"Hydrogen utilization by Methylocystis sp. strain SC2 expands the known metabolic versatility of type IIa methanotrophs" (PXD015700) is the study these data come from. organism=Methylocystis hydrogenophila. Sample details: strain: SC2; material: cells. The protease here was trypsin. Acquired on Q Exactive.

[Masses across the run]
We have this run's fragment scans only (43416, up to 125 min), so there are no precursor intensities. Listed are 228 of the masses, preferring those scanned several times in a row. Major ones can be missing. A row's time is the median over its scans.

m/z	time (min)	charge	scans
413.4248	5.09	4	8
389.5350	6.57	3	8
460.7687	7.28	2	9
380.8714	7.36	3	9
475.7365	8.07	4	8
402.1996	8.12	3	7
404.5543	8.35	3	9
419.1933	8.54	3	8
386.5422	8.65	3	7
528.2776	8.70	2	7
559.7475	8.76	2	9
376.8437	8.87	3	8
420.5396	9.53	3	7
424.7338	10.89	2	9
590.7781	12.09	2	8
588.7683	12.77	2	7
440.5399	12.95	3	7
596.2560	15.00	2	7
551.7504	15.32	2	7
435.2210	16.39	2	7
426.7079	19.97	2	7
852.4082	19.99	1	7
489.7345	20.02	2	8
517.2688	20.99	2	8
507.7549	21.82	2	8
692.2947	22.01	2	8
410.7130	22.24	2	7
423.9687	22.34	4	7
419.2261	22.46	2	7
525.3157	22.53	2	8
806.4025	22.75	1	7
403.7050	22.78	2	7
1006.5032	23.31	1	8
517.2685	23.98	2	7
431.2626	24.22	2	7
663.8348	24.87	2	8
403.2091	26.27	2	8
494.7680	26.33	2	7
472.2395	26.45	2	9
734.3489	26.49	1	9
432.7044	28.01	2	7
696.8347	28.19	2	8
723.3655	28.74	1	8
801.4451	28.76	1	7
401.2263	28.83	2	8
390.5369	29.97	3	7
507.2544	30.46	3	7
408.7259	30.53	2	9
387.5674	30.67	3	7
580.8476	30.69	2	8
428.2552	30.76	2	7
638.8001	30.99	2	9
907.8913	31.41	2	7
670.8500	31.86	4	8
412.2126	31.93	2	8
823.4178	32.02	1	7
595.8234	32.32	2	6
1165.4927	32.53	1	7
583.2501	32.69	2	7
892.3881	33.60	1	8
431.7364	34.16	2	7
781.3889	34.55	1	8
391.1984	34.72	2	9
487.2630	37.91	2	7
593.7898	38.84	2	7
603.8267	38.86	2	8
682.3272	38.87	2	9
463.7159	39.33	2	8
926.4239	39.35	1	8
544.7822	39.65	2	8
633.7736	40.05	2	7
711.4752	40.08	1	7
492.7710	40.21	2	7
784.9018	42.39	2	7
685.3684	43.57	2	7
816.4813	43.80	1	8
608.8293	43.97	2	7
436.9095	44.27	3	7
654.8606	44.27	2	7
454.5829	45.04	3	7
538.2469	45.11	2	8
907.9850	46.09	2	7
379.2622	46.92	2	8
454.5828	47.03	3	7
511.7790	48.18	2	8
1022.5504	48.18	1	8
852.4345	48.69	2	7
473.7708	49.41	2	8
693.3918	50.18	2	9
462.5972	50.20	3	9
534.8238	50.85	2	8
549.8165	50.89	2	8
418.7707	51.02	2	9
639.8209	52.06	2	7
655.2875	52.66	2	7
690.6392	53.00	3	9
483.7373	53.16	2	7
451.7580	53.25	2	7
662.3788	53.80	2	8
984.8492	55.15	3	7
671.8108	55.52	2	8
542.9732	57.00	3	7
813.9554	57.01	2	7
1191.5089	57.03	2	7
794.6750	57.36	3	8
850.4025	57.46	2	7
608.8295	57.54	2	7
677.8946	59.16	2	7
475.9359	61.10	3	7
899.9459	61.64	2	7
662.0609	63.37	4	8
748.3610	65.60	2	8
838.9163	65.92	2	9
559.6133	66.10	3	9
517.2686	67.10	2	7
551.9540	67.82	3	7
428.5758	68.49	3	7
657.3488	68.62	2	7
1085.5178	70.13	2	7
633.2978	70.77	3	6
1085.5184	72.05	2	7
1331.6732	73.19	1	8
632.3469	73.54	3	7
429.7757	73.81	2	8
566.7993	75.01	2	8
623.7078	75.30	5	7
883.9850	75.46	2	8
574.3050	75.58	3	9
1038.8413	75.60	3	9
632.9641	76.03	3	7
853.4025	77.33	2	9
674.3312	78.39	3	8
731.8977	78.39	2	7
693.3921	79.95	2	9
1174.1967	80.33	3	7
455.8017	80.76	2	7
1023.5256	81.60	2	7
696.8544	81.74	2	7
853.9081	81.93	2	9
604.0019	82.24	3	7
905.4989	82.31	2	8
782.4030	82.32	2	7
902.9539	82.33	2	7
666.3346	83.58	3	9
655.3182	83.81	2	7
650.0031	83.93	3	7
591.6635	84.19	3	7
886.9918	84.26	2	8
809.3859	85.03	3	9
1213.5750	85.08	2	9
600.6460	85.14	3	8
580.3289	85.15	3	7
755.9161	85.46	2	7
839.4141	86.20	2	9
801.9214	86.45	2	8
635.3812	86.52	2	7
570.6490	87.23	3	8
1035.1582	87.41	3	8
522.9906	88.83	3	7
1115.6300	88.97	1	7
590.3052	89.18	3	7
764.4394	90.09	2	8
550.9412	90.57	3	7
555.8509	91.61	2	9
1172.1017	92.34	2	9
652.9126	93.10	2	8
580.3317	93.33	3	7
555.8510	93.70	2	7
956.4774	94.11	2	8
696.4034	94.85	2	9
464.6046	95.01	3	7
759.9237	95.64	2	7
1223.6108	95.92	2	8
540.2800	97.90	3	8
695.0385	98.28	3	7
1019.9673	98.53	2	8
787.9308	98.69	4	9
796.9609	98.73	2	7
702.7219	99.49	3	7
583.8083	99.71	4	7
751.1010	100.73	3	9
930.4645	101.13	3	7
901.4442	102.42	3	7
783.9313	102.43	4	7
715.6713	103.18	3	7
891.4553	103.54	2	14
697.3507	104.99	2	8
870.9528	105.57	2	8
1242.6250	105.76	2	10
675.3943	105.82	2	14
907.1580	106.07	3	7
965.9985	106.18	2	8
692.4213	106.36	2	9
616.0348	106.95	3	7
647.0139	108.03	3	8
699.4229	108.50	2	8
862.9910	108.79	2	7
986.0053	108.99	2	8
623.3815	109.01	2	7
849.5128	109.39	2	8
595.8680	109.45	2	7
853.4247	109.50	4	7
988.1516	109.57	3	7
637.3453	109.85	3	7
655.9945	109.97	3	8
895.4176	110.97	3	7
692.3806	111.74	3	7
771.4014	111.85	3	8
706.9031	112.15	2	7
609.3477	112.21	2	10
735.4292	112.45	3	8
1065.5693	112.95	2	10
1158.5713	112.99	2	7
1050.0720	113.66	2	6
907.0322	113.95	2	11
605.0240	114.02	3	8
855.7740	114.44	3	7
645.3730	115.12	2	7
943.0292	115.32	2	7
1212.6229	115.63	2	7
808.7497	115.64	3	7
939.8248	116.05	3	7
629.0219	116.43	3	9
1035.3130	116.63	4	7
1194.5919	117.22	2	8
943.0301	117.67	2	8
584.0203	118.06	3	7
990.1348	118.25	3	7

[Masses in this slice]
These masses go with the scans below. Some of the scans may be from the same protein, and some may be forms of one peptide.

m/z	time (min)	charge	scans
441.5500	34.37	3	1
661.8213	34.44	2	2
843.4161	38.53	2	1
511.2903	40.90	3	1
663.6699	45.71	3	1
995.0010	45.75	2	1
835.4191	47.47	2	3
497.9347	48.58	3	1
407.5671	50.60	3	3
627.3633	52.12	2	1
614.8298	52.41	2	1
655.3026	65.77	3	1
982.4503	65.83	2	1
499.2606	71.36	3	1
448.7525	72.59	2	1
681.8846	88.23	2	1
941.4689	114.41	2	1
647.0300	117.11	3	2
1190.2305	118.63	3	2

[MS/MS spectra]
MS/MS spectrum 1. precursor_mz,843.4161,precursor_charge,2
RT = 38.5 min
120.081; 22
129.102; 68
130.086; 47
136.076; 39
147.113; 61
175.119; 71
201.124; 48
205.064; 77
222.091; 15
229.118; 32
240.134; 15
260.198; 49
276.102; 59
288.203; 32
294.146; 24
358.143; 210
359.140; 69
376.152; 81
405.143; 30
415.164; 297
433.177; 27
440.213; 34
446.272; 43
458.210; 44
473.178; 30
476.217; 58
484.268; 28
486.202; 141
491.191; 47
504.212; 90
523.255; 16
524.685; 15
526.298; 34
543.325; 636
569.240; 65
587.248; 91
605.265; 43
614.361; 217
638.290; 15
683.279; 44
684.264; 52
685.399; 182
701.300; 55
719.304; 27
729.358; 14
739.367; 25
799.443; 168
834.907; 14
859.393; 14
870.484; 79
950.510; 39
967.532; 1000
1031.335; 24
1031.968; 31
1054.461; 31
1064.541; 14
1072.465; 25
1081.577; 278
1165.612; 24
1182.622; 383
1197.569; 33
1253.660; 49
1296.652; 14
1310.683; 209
Assignments: y(10) 967.532, y(5) 543.325, y(12) 1182.622, b(4)-18 415.164, y(11) 1081.577, y(6) 614.361, b(3)-18 358.143, y(14) 1310.683, y(7) 685.399, y(8) 799.443, b(5)-18 486.202, b(6)-18 587.248, b(5) 504.212, b(3) 376.152, y(9) 870.484, int(M(+15.99)G) 205.064, y(1) 175.119, int(M(+15.99)GA) 276.102, a(5) 476.217, y(13) 1253.660, a(2) 201.124, y(4) 446.272, b(6) 605.265, y(10)-17 950.510, b(5)-64 440.213, y(5)-17 526.298, b(2) 229.118, y(2) 288.203, b(11)-18 1054.461, y(10)(2+) 484.268, b(7) 719.304, b(4) 433.177, b(11) 1072.465, int(AAP) 240.134, y(15)(2+) 729.358, p-17(2+) 834.907, y(11)-17 1064.541
Putative peptide: EVM(+15.99)GATNPANAAPGTIR
How sure: 0.99
Competing matches: none

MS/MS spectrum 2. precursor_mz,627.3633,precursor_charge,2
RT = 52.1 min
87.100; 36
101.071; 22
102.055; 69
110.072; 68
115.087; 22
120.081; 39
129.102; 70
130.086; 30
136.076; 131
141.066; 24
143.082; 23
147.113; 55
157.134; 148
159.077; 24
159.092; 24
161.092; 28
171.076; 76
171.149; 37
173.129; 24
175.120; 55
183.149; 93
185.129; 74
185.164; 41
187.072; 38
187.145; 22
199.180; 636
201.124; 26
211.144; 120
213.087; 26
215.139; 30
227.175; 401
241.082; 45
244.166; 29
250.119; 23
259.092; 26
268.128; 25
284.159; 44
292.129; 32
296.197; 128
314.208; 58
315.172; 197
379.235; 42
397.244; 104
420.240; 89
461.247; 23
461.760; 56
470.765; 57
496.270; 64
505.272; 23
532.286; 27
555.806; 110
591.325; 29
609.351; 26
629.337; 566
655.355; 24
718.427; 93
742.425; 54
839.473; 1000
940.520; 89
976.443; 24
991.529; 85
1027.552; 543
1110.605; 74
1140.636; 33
Assignments: y(9) 839.473, a(2) 199.180, y(7) 629.337, y(11) 1027.552, b(2) 227.175, y(7)(2+) 315.172, b(3)-18 296.197, int(PL) 211.144, b(4)-18 397.244, int(PL-28) 183.149, y(10) 940.520, y(9)(2+) 420.240, b(3) 314.208, y(10)(2+) 470.765, y(10)-18(2+) 461.760, y(1) 175.120, y(8) 742.425, int(PLPA) 379.235, y(12) 1140.636, y(6) 532.286, int(LS) 201.124, int(GT-18) 141.066, int(LS-28) 173.129, int(GT) 159.077, y(5) 461.247, y(11)-18(2+) 505.272
Putative peptide: ILSTPLPAGGTAR
How sure: 0.99
Competing matches: none

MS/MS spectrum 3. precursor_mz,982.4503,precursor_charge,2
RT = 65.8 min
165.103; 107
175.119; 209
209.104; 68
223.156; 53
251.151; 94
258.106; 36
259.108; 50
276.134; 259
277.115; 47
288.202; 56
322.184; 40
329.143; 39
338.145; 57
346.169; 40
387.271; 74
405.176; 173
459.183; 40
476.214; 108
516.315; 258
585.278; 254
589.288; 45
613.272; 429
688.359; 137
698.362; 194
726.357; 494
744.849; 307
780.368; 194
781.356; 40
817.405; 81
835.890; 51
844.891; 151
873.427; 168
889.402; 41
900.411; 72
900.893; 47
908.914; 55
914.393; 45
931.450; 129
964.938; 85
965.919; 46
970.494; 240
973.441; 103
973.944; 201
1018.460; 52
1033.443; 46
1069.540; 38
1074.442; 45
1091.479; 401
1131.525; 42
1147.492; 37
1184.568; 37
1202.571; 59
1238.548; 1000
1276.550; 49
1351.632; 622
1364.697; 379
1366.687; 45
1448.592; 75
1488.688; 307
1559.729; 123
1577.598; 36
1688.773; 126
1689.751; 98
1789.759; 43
Assignments: b(10) 1238.548, y(6) 726.357, y(1) 175.119, p-17(2+) 973.944, p-18(2+) 973.441, y(15)-17(2+) 900.411, y(10) 1202.571, y(15)(2+) 908.914, y(8) 1018.460, y(14)-17(2+) 835.890, b(2)-18 259.108, b(2) 277.115, y(5) 589.288, b(15) 1789.759, y(9) 1131.525, y(7) 889.402, int(QEA) 329.143, y(10)-18 1184.568
Putative peptide: FEIDQEALEYHGVEER
How sure: 0.99
Competing matches: none

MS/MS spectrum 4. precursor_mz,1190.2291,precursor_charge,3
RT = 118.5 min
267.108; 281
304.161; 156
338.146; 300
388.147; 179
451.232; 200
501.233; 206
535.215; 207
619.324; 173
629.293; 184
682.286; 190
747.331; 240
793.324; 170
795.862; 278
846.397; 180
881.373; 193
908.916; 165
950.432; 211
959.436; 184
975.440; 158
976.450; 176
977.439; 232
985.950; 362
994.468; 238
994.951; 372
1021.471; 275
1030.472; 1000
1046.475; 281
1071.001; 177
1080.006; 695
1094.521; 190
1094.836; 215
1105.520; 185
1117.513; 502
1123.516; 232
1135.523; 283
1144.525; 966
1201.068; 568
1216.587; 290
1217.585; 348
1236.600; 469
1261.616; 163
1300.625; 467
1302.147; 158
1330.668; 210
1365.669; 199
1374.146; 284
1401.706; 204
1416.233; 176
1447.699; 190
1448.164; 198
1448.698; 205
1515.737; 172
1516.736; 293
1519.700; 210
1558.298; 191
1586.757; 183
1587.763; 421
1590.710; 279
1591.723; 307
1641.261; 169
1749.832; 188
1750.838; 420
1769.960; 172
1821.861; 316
Assignments: b(21)(2+) 1030.472, b(23)(2+) 1144.525, b(22)(2+) 1080.006, b(24)(2+) 1201.068, b(25)(2+) 1236.600, b(26)(2+) 1300.625, b(20)(2+) 994.951, b(20)-18(2+) 985.950, b(16) isotope 1591.723, b(3) 338.146, b(27)(2+) 1374.146, b(23)-18(2+) 1135.523, b(2) 267.108, b(16) 1590.710, b(16)(2+) 795.862, b(21)-18(2+) 1021.471, b(19)-18(2+) 950.432, b(15) 1519.700, b(4) 451.232, b(28)(2+) 1447.699, b(11)-18 1105.520, b(19)(2+) 959.436, int(GENS) 388.147, b(22)-18(2+) 1071.001, b(6)-18 619.324, b(32)(2+) 1641.261, b(18)(2+) 908.916
Putative peptide: EHALSVGENSVHGSDAPETAAVEIAQFFSGNEIVG
How sure: 0.99
Competing matches: none

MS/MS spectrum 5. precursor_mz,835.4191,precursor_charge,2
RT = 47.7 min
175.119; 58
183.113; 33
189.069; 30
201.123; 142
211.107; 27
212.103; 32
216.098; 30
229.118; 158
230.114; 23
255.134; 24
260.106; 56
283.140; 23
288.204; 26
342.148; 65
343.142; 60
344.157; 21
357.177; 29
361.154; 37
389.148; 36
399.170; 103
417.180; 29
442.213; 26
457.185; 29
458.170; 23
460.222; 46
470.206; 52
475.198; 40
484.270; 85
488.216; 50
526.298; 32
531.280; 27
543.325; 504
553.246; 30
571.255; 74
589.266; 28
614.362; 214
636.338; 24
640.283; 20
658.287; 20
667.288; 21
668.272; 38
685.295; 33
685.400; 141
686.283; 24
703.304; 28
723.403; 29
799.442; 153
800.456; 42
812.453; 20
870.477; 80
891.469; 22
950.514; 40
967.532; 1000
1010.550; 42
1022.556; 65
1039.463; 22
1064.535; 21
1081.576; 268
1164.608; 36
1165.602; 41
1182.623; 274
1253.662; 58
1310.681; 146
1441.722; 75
Against scan 1, the neutral mass is about 15.99 Da lighter. The peaks in common include that scan's y(8), y(9), y(10), y(10)(2+), y(11), y(12), y(13) and y(14). Shifted by that mass: that scan's b(4) to 417.180, b(5) to 488.216, b(6) to 589.266, b(7) to 703.304.
Assignments: y(10) 967.532, y(5) 543.325, y(12) 1182.623, y(11) 1081.576, y(6) 614.362, b(2) 229.118, y(8) 799.442, y(14) 1310.681, a(2) 201.123, y(7) 685.400, b(4)-18 399.170, y(10)(2+) 484.270, y(9) 870.477, y(15) 1441.722, b(6)-18 571.255, b(3)-18 342.148, y(1) 175.119, y(13) 1253.662, int(MGA) 260.106, b(5)-18 470.206, b(5) 488.216, a(5) 460.222, y(12)-17 1165.602, y(10)-17 950.514, int(MGAT) 361.154, y(12)-18 1164.608, b(7)-18 685.295, int(NP) 212.103, y(5)-17 526.298, int(MG) 189.069, int(TN) 216.098, b(4) 417.180, b(7) 703.304, b(6) 589.266, b(2)-18 211.107, y(2) 288.204, b(7)-17 686.283, int(NPA) 283.140, int(GAT) 230.114, int(GATN) 344.157
Putative peptide: EVMGATNPANAAPGTIR
How sure: 0.99
Competing matches: none

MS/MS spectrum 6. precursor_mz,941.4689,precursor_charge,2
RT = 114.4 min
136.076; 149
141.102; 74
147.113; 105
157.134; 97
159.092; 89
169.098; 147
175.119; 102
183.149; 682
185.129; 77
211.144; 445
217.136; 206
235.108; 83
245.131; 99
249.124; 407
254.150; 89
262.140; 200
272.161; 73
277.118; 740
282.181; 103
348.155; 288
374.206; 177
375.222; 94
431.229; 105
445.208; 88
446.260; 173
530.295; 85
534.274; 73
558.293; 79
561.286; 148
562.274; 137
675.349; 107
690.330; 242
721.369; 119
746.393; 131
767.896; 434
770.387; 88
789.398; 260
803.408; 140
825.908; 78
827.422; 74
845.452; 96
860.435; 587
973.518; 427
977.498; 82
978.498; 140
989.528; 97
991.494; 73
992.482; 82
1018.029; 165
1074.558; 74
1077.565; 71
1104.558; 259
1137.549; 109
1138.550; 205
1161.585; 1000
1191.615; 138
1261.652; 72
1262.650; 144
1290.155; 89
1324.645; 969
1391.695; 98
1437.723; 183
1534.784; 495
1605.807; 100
Assignments: y(11) 1161.585, y(12) 1324.645, b(2) 277.118, int(PI-28) 183.149, y(8) 860.435, y(14) 1534.784, int(PI) 211.144, y(14)(2+) 767.896, y(9) 973.518, a(2) 249.124, b(3) 348.155, y(7) 789.398, y(10) 1104.558, y(6) 690.330, int(ML-28) 217.136, y(2) 262.140, y(13) 1437.723, int(PIY) 374.206, y(4) 446.260, immonium Y 136.076, y(5) 561.286, int(AP) 169.098, y(15)(2+) 803.408, int(PIYGML) 675.349, int(PIYG) 431.229, y(1) 147.113, int(API) 282.181, y(15) 1605.807, int(ML) 245.131, int(LA-28) 157.134, y(3) 375.222, b(4) 445.208, a(5) 530.295, b(5) 558.293, int(LA) 185.129, int(AP-28) 141.102
Putative peptide: FEAPIYGMLAVEDAIDK
How sure: 0.99
Competing matches: none

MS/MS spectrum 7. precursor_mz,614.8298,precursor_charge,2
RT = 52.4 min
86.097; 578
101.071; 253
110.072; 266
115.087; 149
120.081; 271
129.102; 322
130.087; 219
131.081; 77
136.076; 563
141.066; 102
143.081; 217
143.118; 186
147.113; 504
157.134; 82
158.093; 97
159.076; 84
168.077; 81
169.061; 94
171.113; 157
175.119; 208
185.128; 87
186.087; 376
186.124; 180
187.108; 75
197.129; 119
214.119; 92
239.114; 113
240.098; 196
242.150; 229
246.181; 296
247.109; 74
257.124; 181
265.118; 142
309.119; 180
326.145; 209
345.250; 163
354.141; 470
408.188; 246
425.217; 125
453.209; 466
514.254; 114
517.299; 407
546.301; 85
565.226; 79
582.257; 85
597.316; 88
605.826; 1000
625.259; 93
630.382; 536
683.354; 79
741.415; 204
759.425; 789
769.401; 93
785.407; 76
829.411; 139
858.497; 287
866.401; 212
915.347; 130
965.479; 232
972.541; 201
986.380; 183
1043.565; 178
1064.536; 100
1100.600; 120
Assignments: p-18(2+) 605.826, y(7) 759.425, immonium L/I 86.097, y(6) 630.382, y(1) 147.113, b(4)-17 354.141, b(5)-17 453.209, y(5) 517.299, b(2) 186.087, y(1)-18 129.102, y(2) 246.181, y(8) 858.497, a(1) 101.071, y(1)-17 130.087, b(9)-18 866.401, y(7)-18 741.415, y(9) 972.541, b(3)-17 240.098, int(LG-28) 143.118, b(3) 257.124, int(NV-28) 186.124, y(10) 1043.565, y(3) 345.250, int(LG) 171.113, y(11) 1100.600, b(3)-18 239.114, b(11)-18 1064.536, a(2) 158.093, b(2)-17 169.061, int(NV) 214.119, b(6)-17 582.257, b(2)-18 168.077
Putative peptide: QGANVELGDVVK
How sure: 0.99
Competing matches: none

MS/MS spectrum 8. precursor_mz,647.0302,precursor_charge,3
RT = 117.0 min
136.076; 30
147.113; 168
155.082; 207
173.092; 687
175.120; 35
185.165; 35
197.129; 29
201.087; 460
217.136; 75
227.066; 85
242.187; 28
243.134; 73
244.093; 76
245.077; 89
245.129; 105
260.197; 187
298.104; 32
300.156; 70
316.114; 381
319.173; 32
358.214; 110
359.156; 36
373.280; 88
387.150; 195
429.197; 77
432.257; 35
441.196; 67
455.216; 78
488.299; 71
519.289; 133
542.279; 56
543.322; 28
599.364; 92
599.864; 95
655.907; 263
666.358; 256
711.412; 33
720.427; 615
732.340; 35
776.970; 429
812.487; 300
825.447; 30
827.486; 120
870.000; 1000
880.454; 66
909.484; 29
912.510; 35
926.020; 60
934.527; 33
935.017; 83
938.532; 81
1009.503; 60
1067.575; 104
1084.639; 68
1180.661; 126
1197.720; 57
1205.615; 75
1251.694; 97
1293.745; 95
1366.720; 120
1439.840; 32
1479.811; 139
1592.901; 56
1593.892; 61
Assignments: y(15)(2+) 870.000, a(2) 173.092, y(12)(2+) 720.427, b(2) 201.087, y(13)(2+) 776.970, b(3) 316.114, y(14)(2+) 812.487, y(11)(2+) 655.907, b(4) 387.150, y(2) 260.197, y(1) 147.113, y(7) 827.486, y(10)(2+) isotope 599.864, y(10)(2+) 599.364, int(ED) 245.077, y(3) 373.280, int(ED-18) 227.066, int(PLED) 455.216, int(EDAI) 429.197, int(IE) 243.134, int(DAI) 300.156, y(9) 1084.639, y(10) 1197.720, a(4) 359.156, y(16)(2+) 934.527, b(3)-18 298.104, y(12) 1439.840, y(2)-18 242.187
Putative peptide: AEDAIELITRPLEDIIK
How sure: 0.99
Competing matches: none

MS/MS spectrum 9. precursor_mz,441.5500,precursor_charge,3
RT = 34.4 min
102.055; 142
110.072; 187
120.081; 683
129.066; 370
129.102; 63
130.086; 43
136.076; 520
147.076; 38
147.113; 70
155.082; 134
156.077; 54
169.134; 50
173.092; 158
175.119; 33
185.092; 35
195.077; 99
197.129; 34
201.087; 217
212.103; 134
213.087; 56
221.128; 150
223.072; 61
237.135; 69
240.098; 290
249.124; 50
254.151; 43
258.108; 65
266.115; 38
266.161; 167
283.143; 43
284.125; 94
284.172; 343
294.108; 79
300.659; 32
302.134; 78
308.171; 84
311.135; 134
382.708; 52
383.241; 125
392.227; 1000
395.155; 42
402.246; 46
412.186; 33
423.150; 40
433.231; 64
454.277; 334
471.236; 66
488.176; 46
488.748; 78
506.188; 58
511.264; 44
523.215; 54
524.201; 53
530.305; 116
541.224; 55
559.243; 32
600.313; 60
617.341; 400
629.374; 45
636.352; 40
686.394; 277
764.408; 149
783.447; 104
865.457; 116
Assignments: immonium F 120.081, immonium Y 136.076, y(5) 617.341, y(2) 284.172, y(4) 454.277, b(2)-18 240.098, int(AE) 201.087, immonium H 110.072, y(2)-18 266.161, int(AE-28) 173.092, int(TF-28) 221.128, y(6) 764.408, a(1) 102.055, b(3)-18 311.135, y(3) 383.241, y(7) 865.457, int(AET-18) 284.125, int(AVH) 308.171, int(AET) 302.134, y(8)-18(2+) 488.748, y(1) 147.113, int(VH) 237.135, int(YAVH) 471.236, b(2) 258.108, y(7)(2+) 433.231, y(1)-18 129.102, y(5)-17 600.313, b(5)-18 541.224, y(6)(2+) 382.708, int(TF) 249.124, y(1)-17 130.086, int(TFY) 412.186, y(5)-17(2+) 300.659
Putative peptide: EQAETFYAVHK
How sure: 0.99
Competing matches: none
Likely co-fragmented peptide: VPGVQINR, 2+, precursor 441.76. Ions: y(1) 175.119, b(2) 197.129, b(3) 254.151, y(3) 402.246, y(4) 530.305, y(5) 629.374, y(6) 686.394, y(7) 783.447

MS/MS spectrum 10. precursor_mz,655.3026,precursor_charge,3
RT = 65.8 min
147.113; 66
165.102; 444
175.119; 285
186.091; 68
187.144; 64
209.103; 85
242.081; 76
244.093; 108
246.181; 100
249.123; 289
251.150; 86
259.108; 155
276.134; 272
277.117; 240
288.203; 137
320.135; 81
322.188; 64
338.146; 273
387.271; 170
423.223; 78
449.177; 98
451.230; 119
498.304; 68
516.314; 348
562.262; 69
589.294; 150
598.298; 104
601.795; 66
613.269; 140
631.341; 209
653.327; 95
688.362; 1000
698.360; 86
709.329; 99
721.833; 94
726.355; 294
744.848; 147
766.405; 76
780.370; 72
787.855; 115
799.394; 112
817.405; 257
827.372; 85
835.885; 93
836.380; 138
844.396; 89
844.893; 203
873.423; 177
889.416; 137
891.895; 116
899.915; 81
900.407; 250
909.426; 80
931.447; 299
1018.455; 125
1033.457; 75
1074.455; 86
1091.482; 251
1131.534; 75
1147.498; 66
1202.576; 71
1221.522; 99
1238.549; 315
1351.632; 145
The same neutral mass as scan 3, at another charge and at about the same time. The peaks in common include that scan's b(10), y(1), y(5), y(6), y(7), y(8), y(9) and y(10).
Assignments: b(10) 1238.549, y(6) 726.355, a(2) 249.123, y(1) 175.119, y(15)-17(2+) 900.407, b(2) 277.117, b(2)-18 259.108, y(5) 589.294, y(14)-17(2+) isotope 836.380, y(7) 889.416, y(8) 1018.455, y(13)(2+) 787.855, b(10)-17 1221.522, y(6)-17 709.329, y(12)-17(2+) 721.833, y(14)-17(2+) 835.885, y(14)(2+) 844.396, y(15)-18(2+) 899.915, y(9) 1131.534, y(10) 1202.576, y(10)(2+) 601.795
Putative peptide: FEIDQEALEYHGVEER
How sure: 0.99
Competing matches: none

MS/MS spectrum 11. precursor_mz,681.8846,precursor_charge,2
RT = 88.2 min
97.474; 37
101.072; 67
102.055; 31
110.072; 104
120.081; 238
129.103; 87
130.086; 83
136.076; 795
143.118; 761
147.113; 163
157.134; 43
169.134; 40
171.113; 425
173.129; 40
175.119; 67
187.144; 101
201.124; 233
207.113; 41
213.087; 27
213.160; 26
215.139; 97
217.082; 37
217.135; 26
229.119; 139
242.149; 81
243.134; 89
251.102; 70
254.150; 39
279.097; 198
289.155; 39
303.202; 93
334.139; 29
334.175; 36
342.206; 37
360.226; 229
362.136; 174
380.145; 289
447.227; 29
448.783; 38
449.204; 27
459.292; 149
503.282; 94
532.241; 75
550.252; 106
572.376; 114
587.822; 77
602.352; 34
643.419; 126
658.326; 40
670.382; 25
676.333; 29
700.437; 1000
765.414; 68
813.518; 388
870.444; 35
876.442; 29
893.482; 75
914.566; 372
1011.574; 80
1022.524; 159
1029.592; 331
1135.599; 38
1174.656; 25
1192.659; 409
Assignments: y(8) 700.437, immonium Y 136.076, a(2) 143.118, b(2) 171.113, y(12) 1192.659, y(9) 813.518, y(10) 914.566, y(11) 1029.592, int(YDT) 380.145, y(4) 360.226, int(YD) 279.097, int(YDT-18) 362.136, y(1) 147.113, y(5) 459.292, y(7) 643.419, y(6) 572.376, b(5) 550.252, int(TI-28) 187.144, int(TI) 215.139, y(3) 303.202, y(1)-18 129.103, y(1)-17 130.086, int(IGA) 242.149, y(11)-18 1011.574, y(12)-18(2+) 587.822, b(5)-18 532.241, int(YD-28) 251.102, y(10)-18(2+) 448.783, y(8)-17(2+) 342.206, int(DT) 217.082, b(3) 334.175, b(4) 449.204, int(LV) 213.160, y(12)-18 1174.656
Putative peptide: AVYDTIGALVGGVK
How sure: 0.99
Competing matches: none

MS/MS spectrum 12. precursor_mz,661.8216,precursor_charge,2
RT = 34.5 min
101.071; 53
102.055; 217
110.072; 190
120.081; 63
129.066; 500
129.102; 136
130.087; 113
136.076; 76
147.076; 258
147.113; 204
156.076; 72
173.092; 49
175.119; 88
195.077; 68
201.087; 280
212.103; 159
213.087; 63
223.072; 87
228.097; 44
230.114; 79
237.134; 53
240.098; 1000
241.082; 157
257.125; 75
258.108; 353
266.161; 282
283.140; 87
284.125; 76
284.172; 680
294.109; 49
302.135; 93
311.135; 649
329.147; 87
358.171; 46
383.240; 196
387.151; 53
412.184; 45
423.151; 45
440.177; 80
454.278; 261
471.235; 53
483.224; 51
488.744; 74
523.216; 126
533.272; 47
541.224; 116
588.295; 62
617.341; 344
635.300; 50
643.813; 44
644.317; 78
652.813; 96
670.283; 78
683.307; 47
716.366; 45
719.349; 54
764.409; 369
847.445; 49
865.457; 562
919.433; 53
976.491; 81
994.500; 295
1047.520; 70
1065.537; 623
Same neutral mass as scan 9, in a different charge state and at about the same time. Recurring here: that scan's b(2), y(1), y(2), y(3), y(4), y(5), y(6) and y(7).
Assignments: b(2)-18 240.098, y(2) 284.172, b(3)-18 311.135, y(9) 1065.537, y(7) 865.457, y(6) 764.409, b(2) 258.108, y(5) 617.341, y(8) 994.500, y(2)-18 266.161, int(AE) 201.087, y(4) 454.278, a(1) 102.055, y(1) 147.113, y(3) 383.240, immonium H 110.072, b(2)-17 241.082, y(1)-18 129.102, b(5)-18 541.224, y(1)-17 130.087, p-18(2+) 652.813, int(AET) 302.135, b(3) 329.147, y(8)-18 976.491, b(4)-18 440.177, a(2) 230.114, immonium Y 136.076, int(AET-18) 284.125, y(8)-18(2+) 488.744, y(9)-18 1047.520, immonium F 120.081, y(10)-18(2+) 588.295, int(YAVH) 471.235, immonium Q 101.071, int(VH) 237.134, int(TFYA) 483.224, int(AE-28) 173.092, y(7)-18 847.445, y(9)(2+) 533.272, int(TFY) 412.184
Putative peptide: EQAETFYAVHK
How sure: 0.99
Competing matches: none

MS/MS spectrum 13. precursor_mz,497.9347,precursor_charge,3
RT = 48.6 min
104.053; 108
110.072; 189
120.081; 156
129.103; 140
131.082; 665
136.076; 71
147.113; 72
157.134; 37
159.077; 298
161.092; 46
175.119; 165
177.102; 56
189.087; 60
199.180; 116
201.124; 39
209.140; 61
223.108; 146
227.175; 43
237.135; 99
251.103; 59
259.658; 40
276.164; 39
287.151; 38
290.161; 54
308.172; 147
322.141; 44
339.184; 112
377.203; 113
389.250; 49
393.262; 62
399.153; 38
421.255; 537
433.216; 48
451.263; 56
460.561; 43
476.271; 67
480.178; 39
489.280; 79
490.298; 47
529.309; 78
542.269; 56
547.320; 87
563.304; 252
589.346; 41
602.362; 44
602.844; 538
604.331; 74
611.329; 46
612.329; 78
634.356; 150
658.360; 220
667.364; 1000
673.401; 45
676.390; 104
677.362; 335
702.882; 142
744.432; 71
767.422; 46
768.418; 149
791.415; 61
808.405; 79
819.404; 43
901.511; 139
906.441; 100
Assignments: y(12)(2+) 667.364, a(2) 131.082, y(11)(2+) 602.844, b(2) 159.077, y(12)-18(2+) 658.360, y(1) 175.119, immonium F 120.081, y(6) 634.356, y(13)(2+) 702.882, y(9) 901.511, y(5) 547.320, y(10)(2+) 529.309, y(9)(2+) 451.263, y(3) 389.250, int(EFR) 433.216, y(4) 490.298, y(2) 276.164, int(IS) 201.124
Putative peptide: SAEFRPGISGTLTR
How sure: 0.99
Competing matches: none

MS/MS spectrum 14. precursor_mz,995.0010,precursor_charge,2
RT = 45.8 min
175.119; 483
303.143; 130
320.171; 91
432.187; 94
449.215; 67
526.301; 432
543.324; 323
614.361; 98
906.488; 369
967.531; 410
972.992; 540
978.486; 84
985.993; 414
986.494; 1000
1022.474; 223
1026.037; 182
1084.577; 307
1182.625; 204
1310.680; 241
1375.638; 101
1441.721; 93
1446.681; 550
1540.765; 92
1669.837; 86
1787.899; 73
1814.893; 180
Relative to scan 5, the neutral mass is about 319.16 Da heavier. Shared peaks include scan 5's y(1), y(5), y(6), y(10), y(12), y(14) and y(15). Moved by the same mass: that scan's b(7) to 1022.474 (b(9) here).
Assignments: p-17(2+) 986.494, b(14) 1446.681, y(1) 175.119, y(5)-17 526.301, p-18(2+) 985.993, y(10) 967.531, y(5) 543.324, y(14) 1310.680, b(9) 1022.474, y(12) 1182.625, b(18) 1814.893, b(2)-17 303.143, b(13) 1375.638, y(6) 614.361, b(3)-17 432.187, y(15) 1441.721, b(2) 320.171, y(17) 1669.837, b(3) 449.215
Putative peptide: YREVMGATNPANAAPGTIR
How sure: 0.99
Competing matches: none

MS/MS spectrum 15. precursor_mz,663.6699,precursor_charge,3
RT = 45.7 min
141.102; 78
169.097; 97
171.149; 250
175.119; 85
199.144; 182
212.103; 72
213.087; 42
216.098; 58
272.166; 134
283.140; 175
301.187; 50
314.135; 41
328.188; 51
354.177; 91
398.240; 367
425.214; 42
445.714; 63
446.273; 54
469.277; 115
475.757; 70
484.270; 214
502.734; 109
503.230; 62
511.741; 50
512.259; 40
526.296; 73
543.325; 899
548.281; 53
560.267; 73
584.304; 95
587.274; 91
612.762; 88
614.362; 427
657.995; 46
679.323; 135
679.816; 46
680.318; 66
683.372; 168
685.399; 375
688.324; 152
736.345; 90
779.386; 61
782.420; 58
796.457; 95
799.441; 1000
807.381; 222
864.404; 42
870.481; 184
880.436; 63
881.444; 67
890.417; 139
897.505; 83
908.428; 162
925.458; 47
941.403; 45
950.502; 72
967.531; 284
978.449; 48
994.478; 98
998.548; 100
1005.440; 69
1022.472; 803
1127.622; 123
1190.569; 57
Same neutral mass as scan 14, in a different charge state and at about the same time. Recurring here: that scan's b(9), y(1), y(5), y(6) and y(10).
Assignments: y(8) 799.441, y(5) 543.325, b(9) 1022.472, y(6) 614.362, y(7) 685.399, y(10) 967.531, b(7) 807.381, y(10)(2+) 484.270, y(9) 870.481, int(NPA) 283.140, b(8) 908.428, b(13)(2+) 688.324, b(8)-18 890.417, b(5) 679.323, y(5)(2+) 272.166, b(9)-18(2+) 502.734, a(9) 994.478, int(PA) 169.097, b(11)-17(2+) 587.274, int(PANA) 354.177, b(6) 736.345, y(1) 175.119, int(PA-28) 141.102, b(10)(2+) 560.267, y(5)-17 526.296, int(NP) 212.103, y(10)-17 950.502, y(10)-17(2+) 475.757, b(9)-17 1005.440, a(8) isotope 881.444, b(13)-17(2+) isotope 680.318, a(8) 880.436, b(8)-18(2+) 445.714, b(9)-17(2+) 503.230, a(7) 779.386, y(8)-17 782.420, int(TN) 216.098, b(11) 1190.569, y(4) 446.273, b(4) 548.281, b(9)(2+) 511.741, p-17(3+) 657.995, b(13)-17(2+) 679.816, int(PANAA) 425.214
Putative peptide: YREVMGATNPANAAPGTIR
How sure: 0.99
Competing matches: none

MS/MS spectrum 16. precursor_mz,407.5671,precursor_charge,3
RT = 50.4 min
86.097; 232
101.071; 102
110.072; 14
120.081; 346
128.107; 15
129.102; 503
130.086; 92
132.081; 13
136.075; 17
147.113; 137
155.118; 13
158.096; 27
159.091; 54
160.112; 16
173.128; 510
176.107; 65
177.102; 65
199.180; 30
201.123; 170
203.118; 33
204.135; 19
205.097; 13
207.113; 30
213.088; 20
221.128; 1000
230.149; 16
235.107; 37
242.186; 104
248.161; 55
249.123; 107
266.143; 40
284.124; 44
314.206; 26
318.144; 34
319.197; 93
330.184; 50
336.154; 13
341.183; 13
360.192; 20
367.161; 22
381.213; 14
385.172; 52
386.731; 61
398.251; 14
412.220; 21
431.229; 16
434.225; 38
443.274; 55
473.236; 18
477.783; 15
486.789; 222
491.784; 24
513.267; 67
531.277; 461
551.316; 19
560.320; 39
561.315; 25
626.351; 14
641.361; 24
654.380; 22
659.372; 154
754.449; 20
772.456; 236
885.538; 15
Assignments: a(2) 221.128, int(SI-28) 173.128, y(1)-18 129.102, y(5) 531.277, immonium F 120.081, y(7) 772.456, immonium L/I 86.097, y(9)(2+) 486.789, int(SI) 201.123, y(6) 659.372, y(1) 147.113, b(2) 249.123, int(IK) 242.186, y(3) 319.197, y(1)-17 130.086, y(5)-18 513.267, y(7)(2+) 386.731, y(8)(2+) 443.274, y(2) 248.161, int(PDAT) 385.172, int(PDA) 284.124, y(5)(2+) 266.143, y(10)(2+) 560.320, y(4) 434.225, int(FS) 235.107, b(3)-18 318.144, int(FS-28) 207.113, int(SII) 314.206, y(6)-18 641.361, int(KPDA) 412.220, int(PD) 213.088, y(7)-18 754.449, y(10)-18(2+) 551.316, y(2)-18 230.149, b(4)-18 431.229, y(8) 885.538, y(9)-18(2+) 477.783, b(3) 336.154, int(KPD) 341.183
Putative peptide: TFSIIKPDATK
How sure: 0.50
Competing matches: TFSILKPDATK 0.50

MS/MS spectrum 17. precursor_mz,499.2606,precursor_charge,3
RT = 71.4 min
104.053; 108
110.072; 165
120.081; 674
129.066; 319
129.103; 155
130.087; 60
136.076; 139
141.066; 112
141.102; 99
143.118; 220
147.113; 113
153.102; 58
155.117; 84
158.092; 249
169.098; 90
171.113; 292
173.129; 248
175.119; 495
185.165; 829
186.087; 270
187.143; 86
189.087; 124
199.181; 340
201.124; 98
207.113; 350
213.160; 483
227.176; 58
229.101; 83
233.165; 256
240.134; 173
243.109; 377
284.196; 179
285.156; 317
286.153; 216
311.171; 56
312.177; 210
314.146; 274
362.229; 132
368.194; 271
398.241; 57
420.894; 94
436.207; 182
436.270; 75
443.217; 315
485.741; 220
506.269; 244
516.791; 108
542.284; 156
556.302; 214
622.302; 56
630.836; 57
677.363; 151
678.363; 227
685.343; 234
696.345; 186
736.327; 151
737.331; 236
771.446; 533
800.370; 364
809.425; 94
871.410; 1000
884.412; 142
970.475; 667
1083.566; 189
Assignments: y(7) 871.410, y(8) 970.475, y(1) 175.119, b(3) 243.109, y(6) 800.370, b(2) 129.066, int(NAV) 285.156, y(3) 443.217, b(4) 314.146, y(1)-17 158.092, y(5) 685.343, y(8)(2+) 485.741, a(4) 286.153, y(2) 312.177, y(9) 1083.566, y(7)(2+) 436.207, int(AVI) 284.196, immonium H 110.072, y(4) 542.284, immonium M 104.053, int(NAVI) 398.241
Putative peptide: GANAVIVADE(+14.02)VMHR
How sure: 0.55
Competing matches: none

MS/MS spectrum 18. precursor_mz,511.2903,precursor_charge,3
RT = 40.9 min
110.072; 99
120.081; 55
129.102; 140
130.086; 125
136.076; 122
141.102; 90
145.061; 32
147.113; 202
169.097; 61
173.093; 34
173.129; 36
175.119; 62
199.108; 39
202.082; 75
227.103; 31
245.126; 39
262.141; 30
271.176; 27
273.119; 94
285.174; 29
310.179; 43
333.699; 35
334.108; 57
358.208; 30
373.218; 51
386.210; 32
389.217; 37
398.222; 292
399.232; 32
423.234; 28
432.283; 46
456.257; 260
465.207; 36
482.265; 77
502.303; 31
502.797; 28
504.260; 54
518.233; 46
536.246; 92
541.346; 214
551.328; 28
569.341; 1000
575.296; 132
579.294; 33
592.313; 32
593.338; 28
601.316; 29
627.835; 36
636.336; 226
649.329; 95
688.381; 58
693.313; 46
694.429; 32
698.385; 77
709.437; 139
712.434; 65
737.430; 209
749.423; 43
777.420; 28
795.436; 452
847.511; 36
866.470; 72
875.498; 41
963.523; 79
Assignments: b(5) 569.341, y(7) 795.436, y(7)(2+) 398.222, b(4) 456.257, a(5) 541.346, b(7) 737.430, y(1) 147.113, y(1)-18 129.102, a(7) 709.437, y(1)-17 130.086, immonium H 110.072, int(PEHTAI) 649.329, int(PEHTA) 536.246, int(PA-28) 141.102, b(9) 963.523, y(6) 698.385, b(9)(2+) 482.265, y(8) 866.470, int(PA) 169.097, y(13)(2+) 688.381, y(4) 432.283, int(PE-28) 199.108, y(7)-18(2+) 389.217, b(12)-18(2+) 627.835, int(PEHT) 465.207, b(6)(2+) 333.699, int(TA) 173.093, b(3) 399.232, b(11)-18(2+) 592.313, int(PE) 227.103, b(11)(2+) 601.316, b(5)(2+) 285.174, b(5)-18 551.328, int(HTAI) 423.234, y(7)-18 777.420
Putative peptide: RLEGLPAPEHTAIK
How sure: 0.99
Competing matches: none

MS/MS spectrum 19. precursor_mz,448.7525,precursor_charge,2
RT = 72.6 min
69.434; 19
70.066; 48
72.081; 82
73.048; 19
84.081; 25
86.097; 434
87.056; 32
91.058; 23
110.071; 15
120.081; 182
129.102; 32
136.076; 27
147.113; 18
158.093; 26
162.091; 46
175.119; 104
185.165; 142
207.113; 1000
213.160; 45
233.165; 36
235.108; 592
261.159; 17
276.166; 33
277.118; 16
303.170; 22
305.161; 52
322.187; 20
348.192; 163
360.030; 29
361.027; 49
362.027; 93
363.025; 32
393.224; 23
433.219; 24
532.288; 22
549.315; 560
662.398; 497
Assignments: a(2) 207.113, b(2) 235.108, y(5) 549.315, y(6) 662.398, immonium L/I 86.097, immonium F 120.081, b(3) 348.192, int(LV-28) 185.165, y(1) 175.119, immonium V 72.081, y(2)-17 305.161, int(LV) 213.160, int(FL-28) 233.165, y(1)-17 158.093, y(4)-17 433.219, y(3) 393.224, y(5)-17 532.288, y(2) 322.187, int(FL) 261.159
Putative peptide: SFLVGAFR
How sure: 0.98
Competing matches: none

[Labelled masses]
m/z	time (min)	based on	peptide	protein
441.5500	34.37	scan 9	EQAETFYAVHK	ndk
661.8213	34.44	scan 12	EQAETFYAVHK	ndk
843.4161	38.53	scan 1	EVM(+15.99)GATNPANAAPGTIR	ndk
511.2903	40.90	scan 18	RLEGLPAPEHTAIK	Efflux RND transporter permease subunit (A0ABX6EIV2)
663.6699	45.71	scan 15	YREVMGATNPANAAPGTIR	ndk
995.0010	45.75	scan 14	YREVMGATNPANAAPGTIR	ndk
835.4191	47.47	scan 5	EVMGATNPANAAPGTIR	ndk
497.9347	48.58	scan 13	SAEFRPGISGTLTR	Efflux RND transporter permease subunit (A0ABX6EIV2)
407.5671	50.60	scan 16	TFSIIKPDATK (I or L uncertain)	ndk
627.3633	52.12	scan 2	ILSTPLPAGGTAR	Efflux RND transporter permease subunit (A0ABX6EIV2)
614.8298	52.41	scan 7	QGANVELGDVVK	Efflux RND transporter permease subunit (A0ABX6EIV2)
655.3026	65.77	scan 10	FEIDQEALEYHGVEER	Efflux RND transporter permease subunit (A0ABX6EIV2)
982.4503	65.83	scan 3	FEIDQEALEYHGVEER	Efflux RND transporter permease subunit (A0ABX6EIV2)
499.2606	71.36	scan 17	GANAVIVADE(+14.02)VMHR (uncertain)	Efflux RND transporter permease subunit (A0ABX6EIV2), if the peptide is right
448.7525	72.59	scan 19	SFLVGAFR	Efflux RND transporter permease subunit (A0ABX6EIV2)
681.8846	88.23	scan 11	AVYDTIGALVGGVK	Efflux RND transporter permease subunit (A0ABX6EIV2)
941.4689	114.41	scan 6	FEAPIYGMLAVEDAIDK	Efflux RND transporter permease subunit (A0ABX6EIV2)
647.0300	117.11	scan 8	AEDAIELITRPLEDIIK	Efflux RND transporter permease subunit (A0ABX6EIV2)
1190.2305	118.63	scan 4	EHALSVGENSVHGSDAPETAAVEIAQFFSGNEIVG	a variant or close relative of ndk

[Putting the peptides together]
- Scans 1, 4, 5, 9, 12, 14, 15 and 16: 5 peptides of Nucleoside diphosphate kinase (ndk, A0A9W6GUA8, Methylocystis echinoides) or of its close relatives.
- Scans 2, 3, 6, 7, 8, 10, 11, 13, 18 and 19: 9 peptides of Efflux RND transporter permease subunit (F7D13_09720, A0ABX6EIV2, Methylocystis rosea). These scans cover residues 2-15, 65-81, 226-233, 677-690, 749-778, 808-832 and 861-877 of its 1078 residues. Scan 17 may belong here too.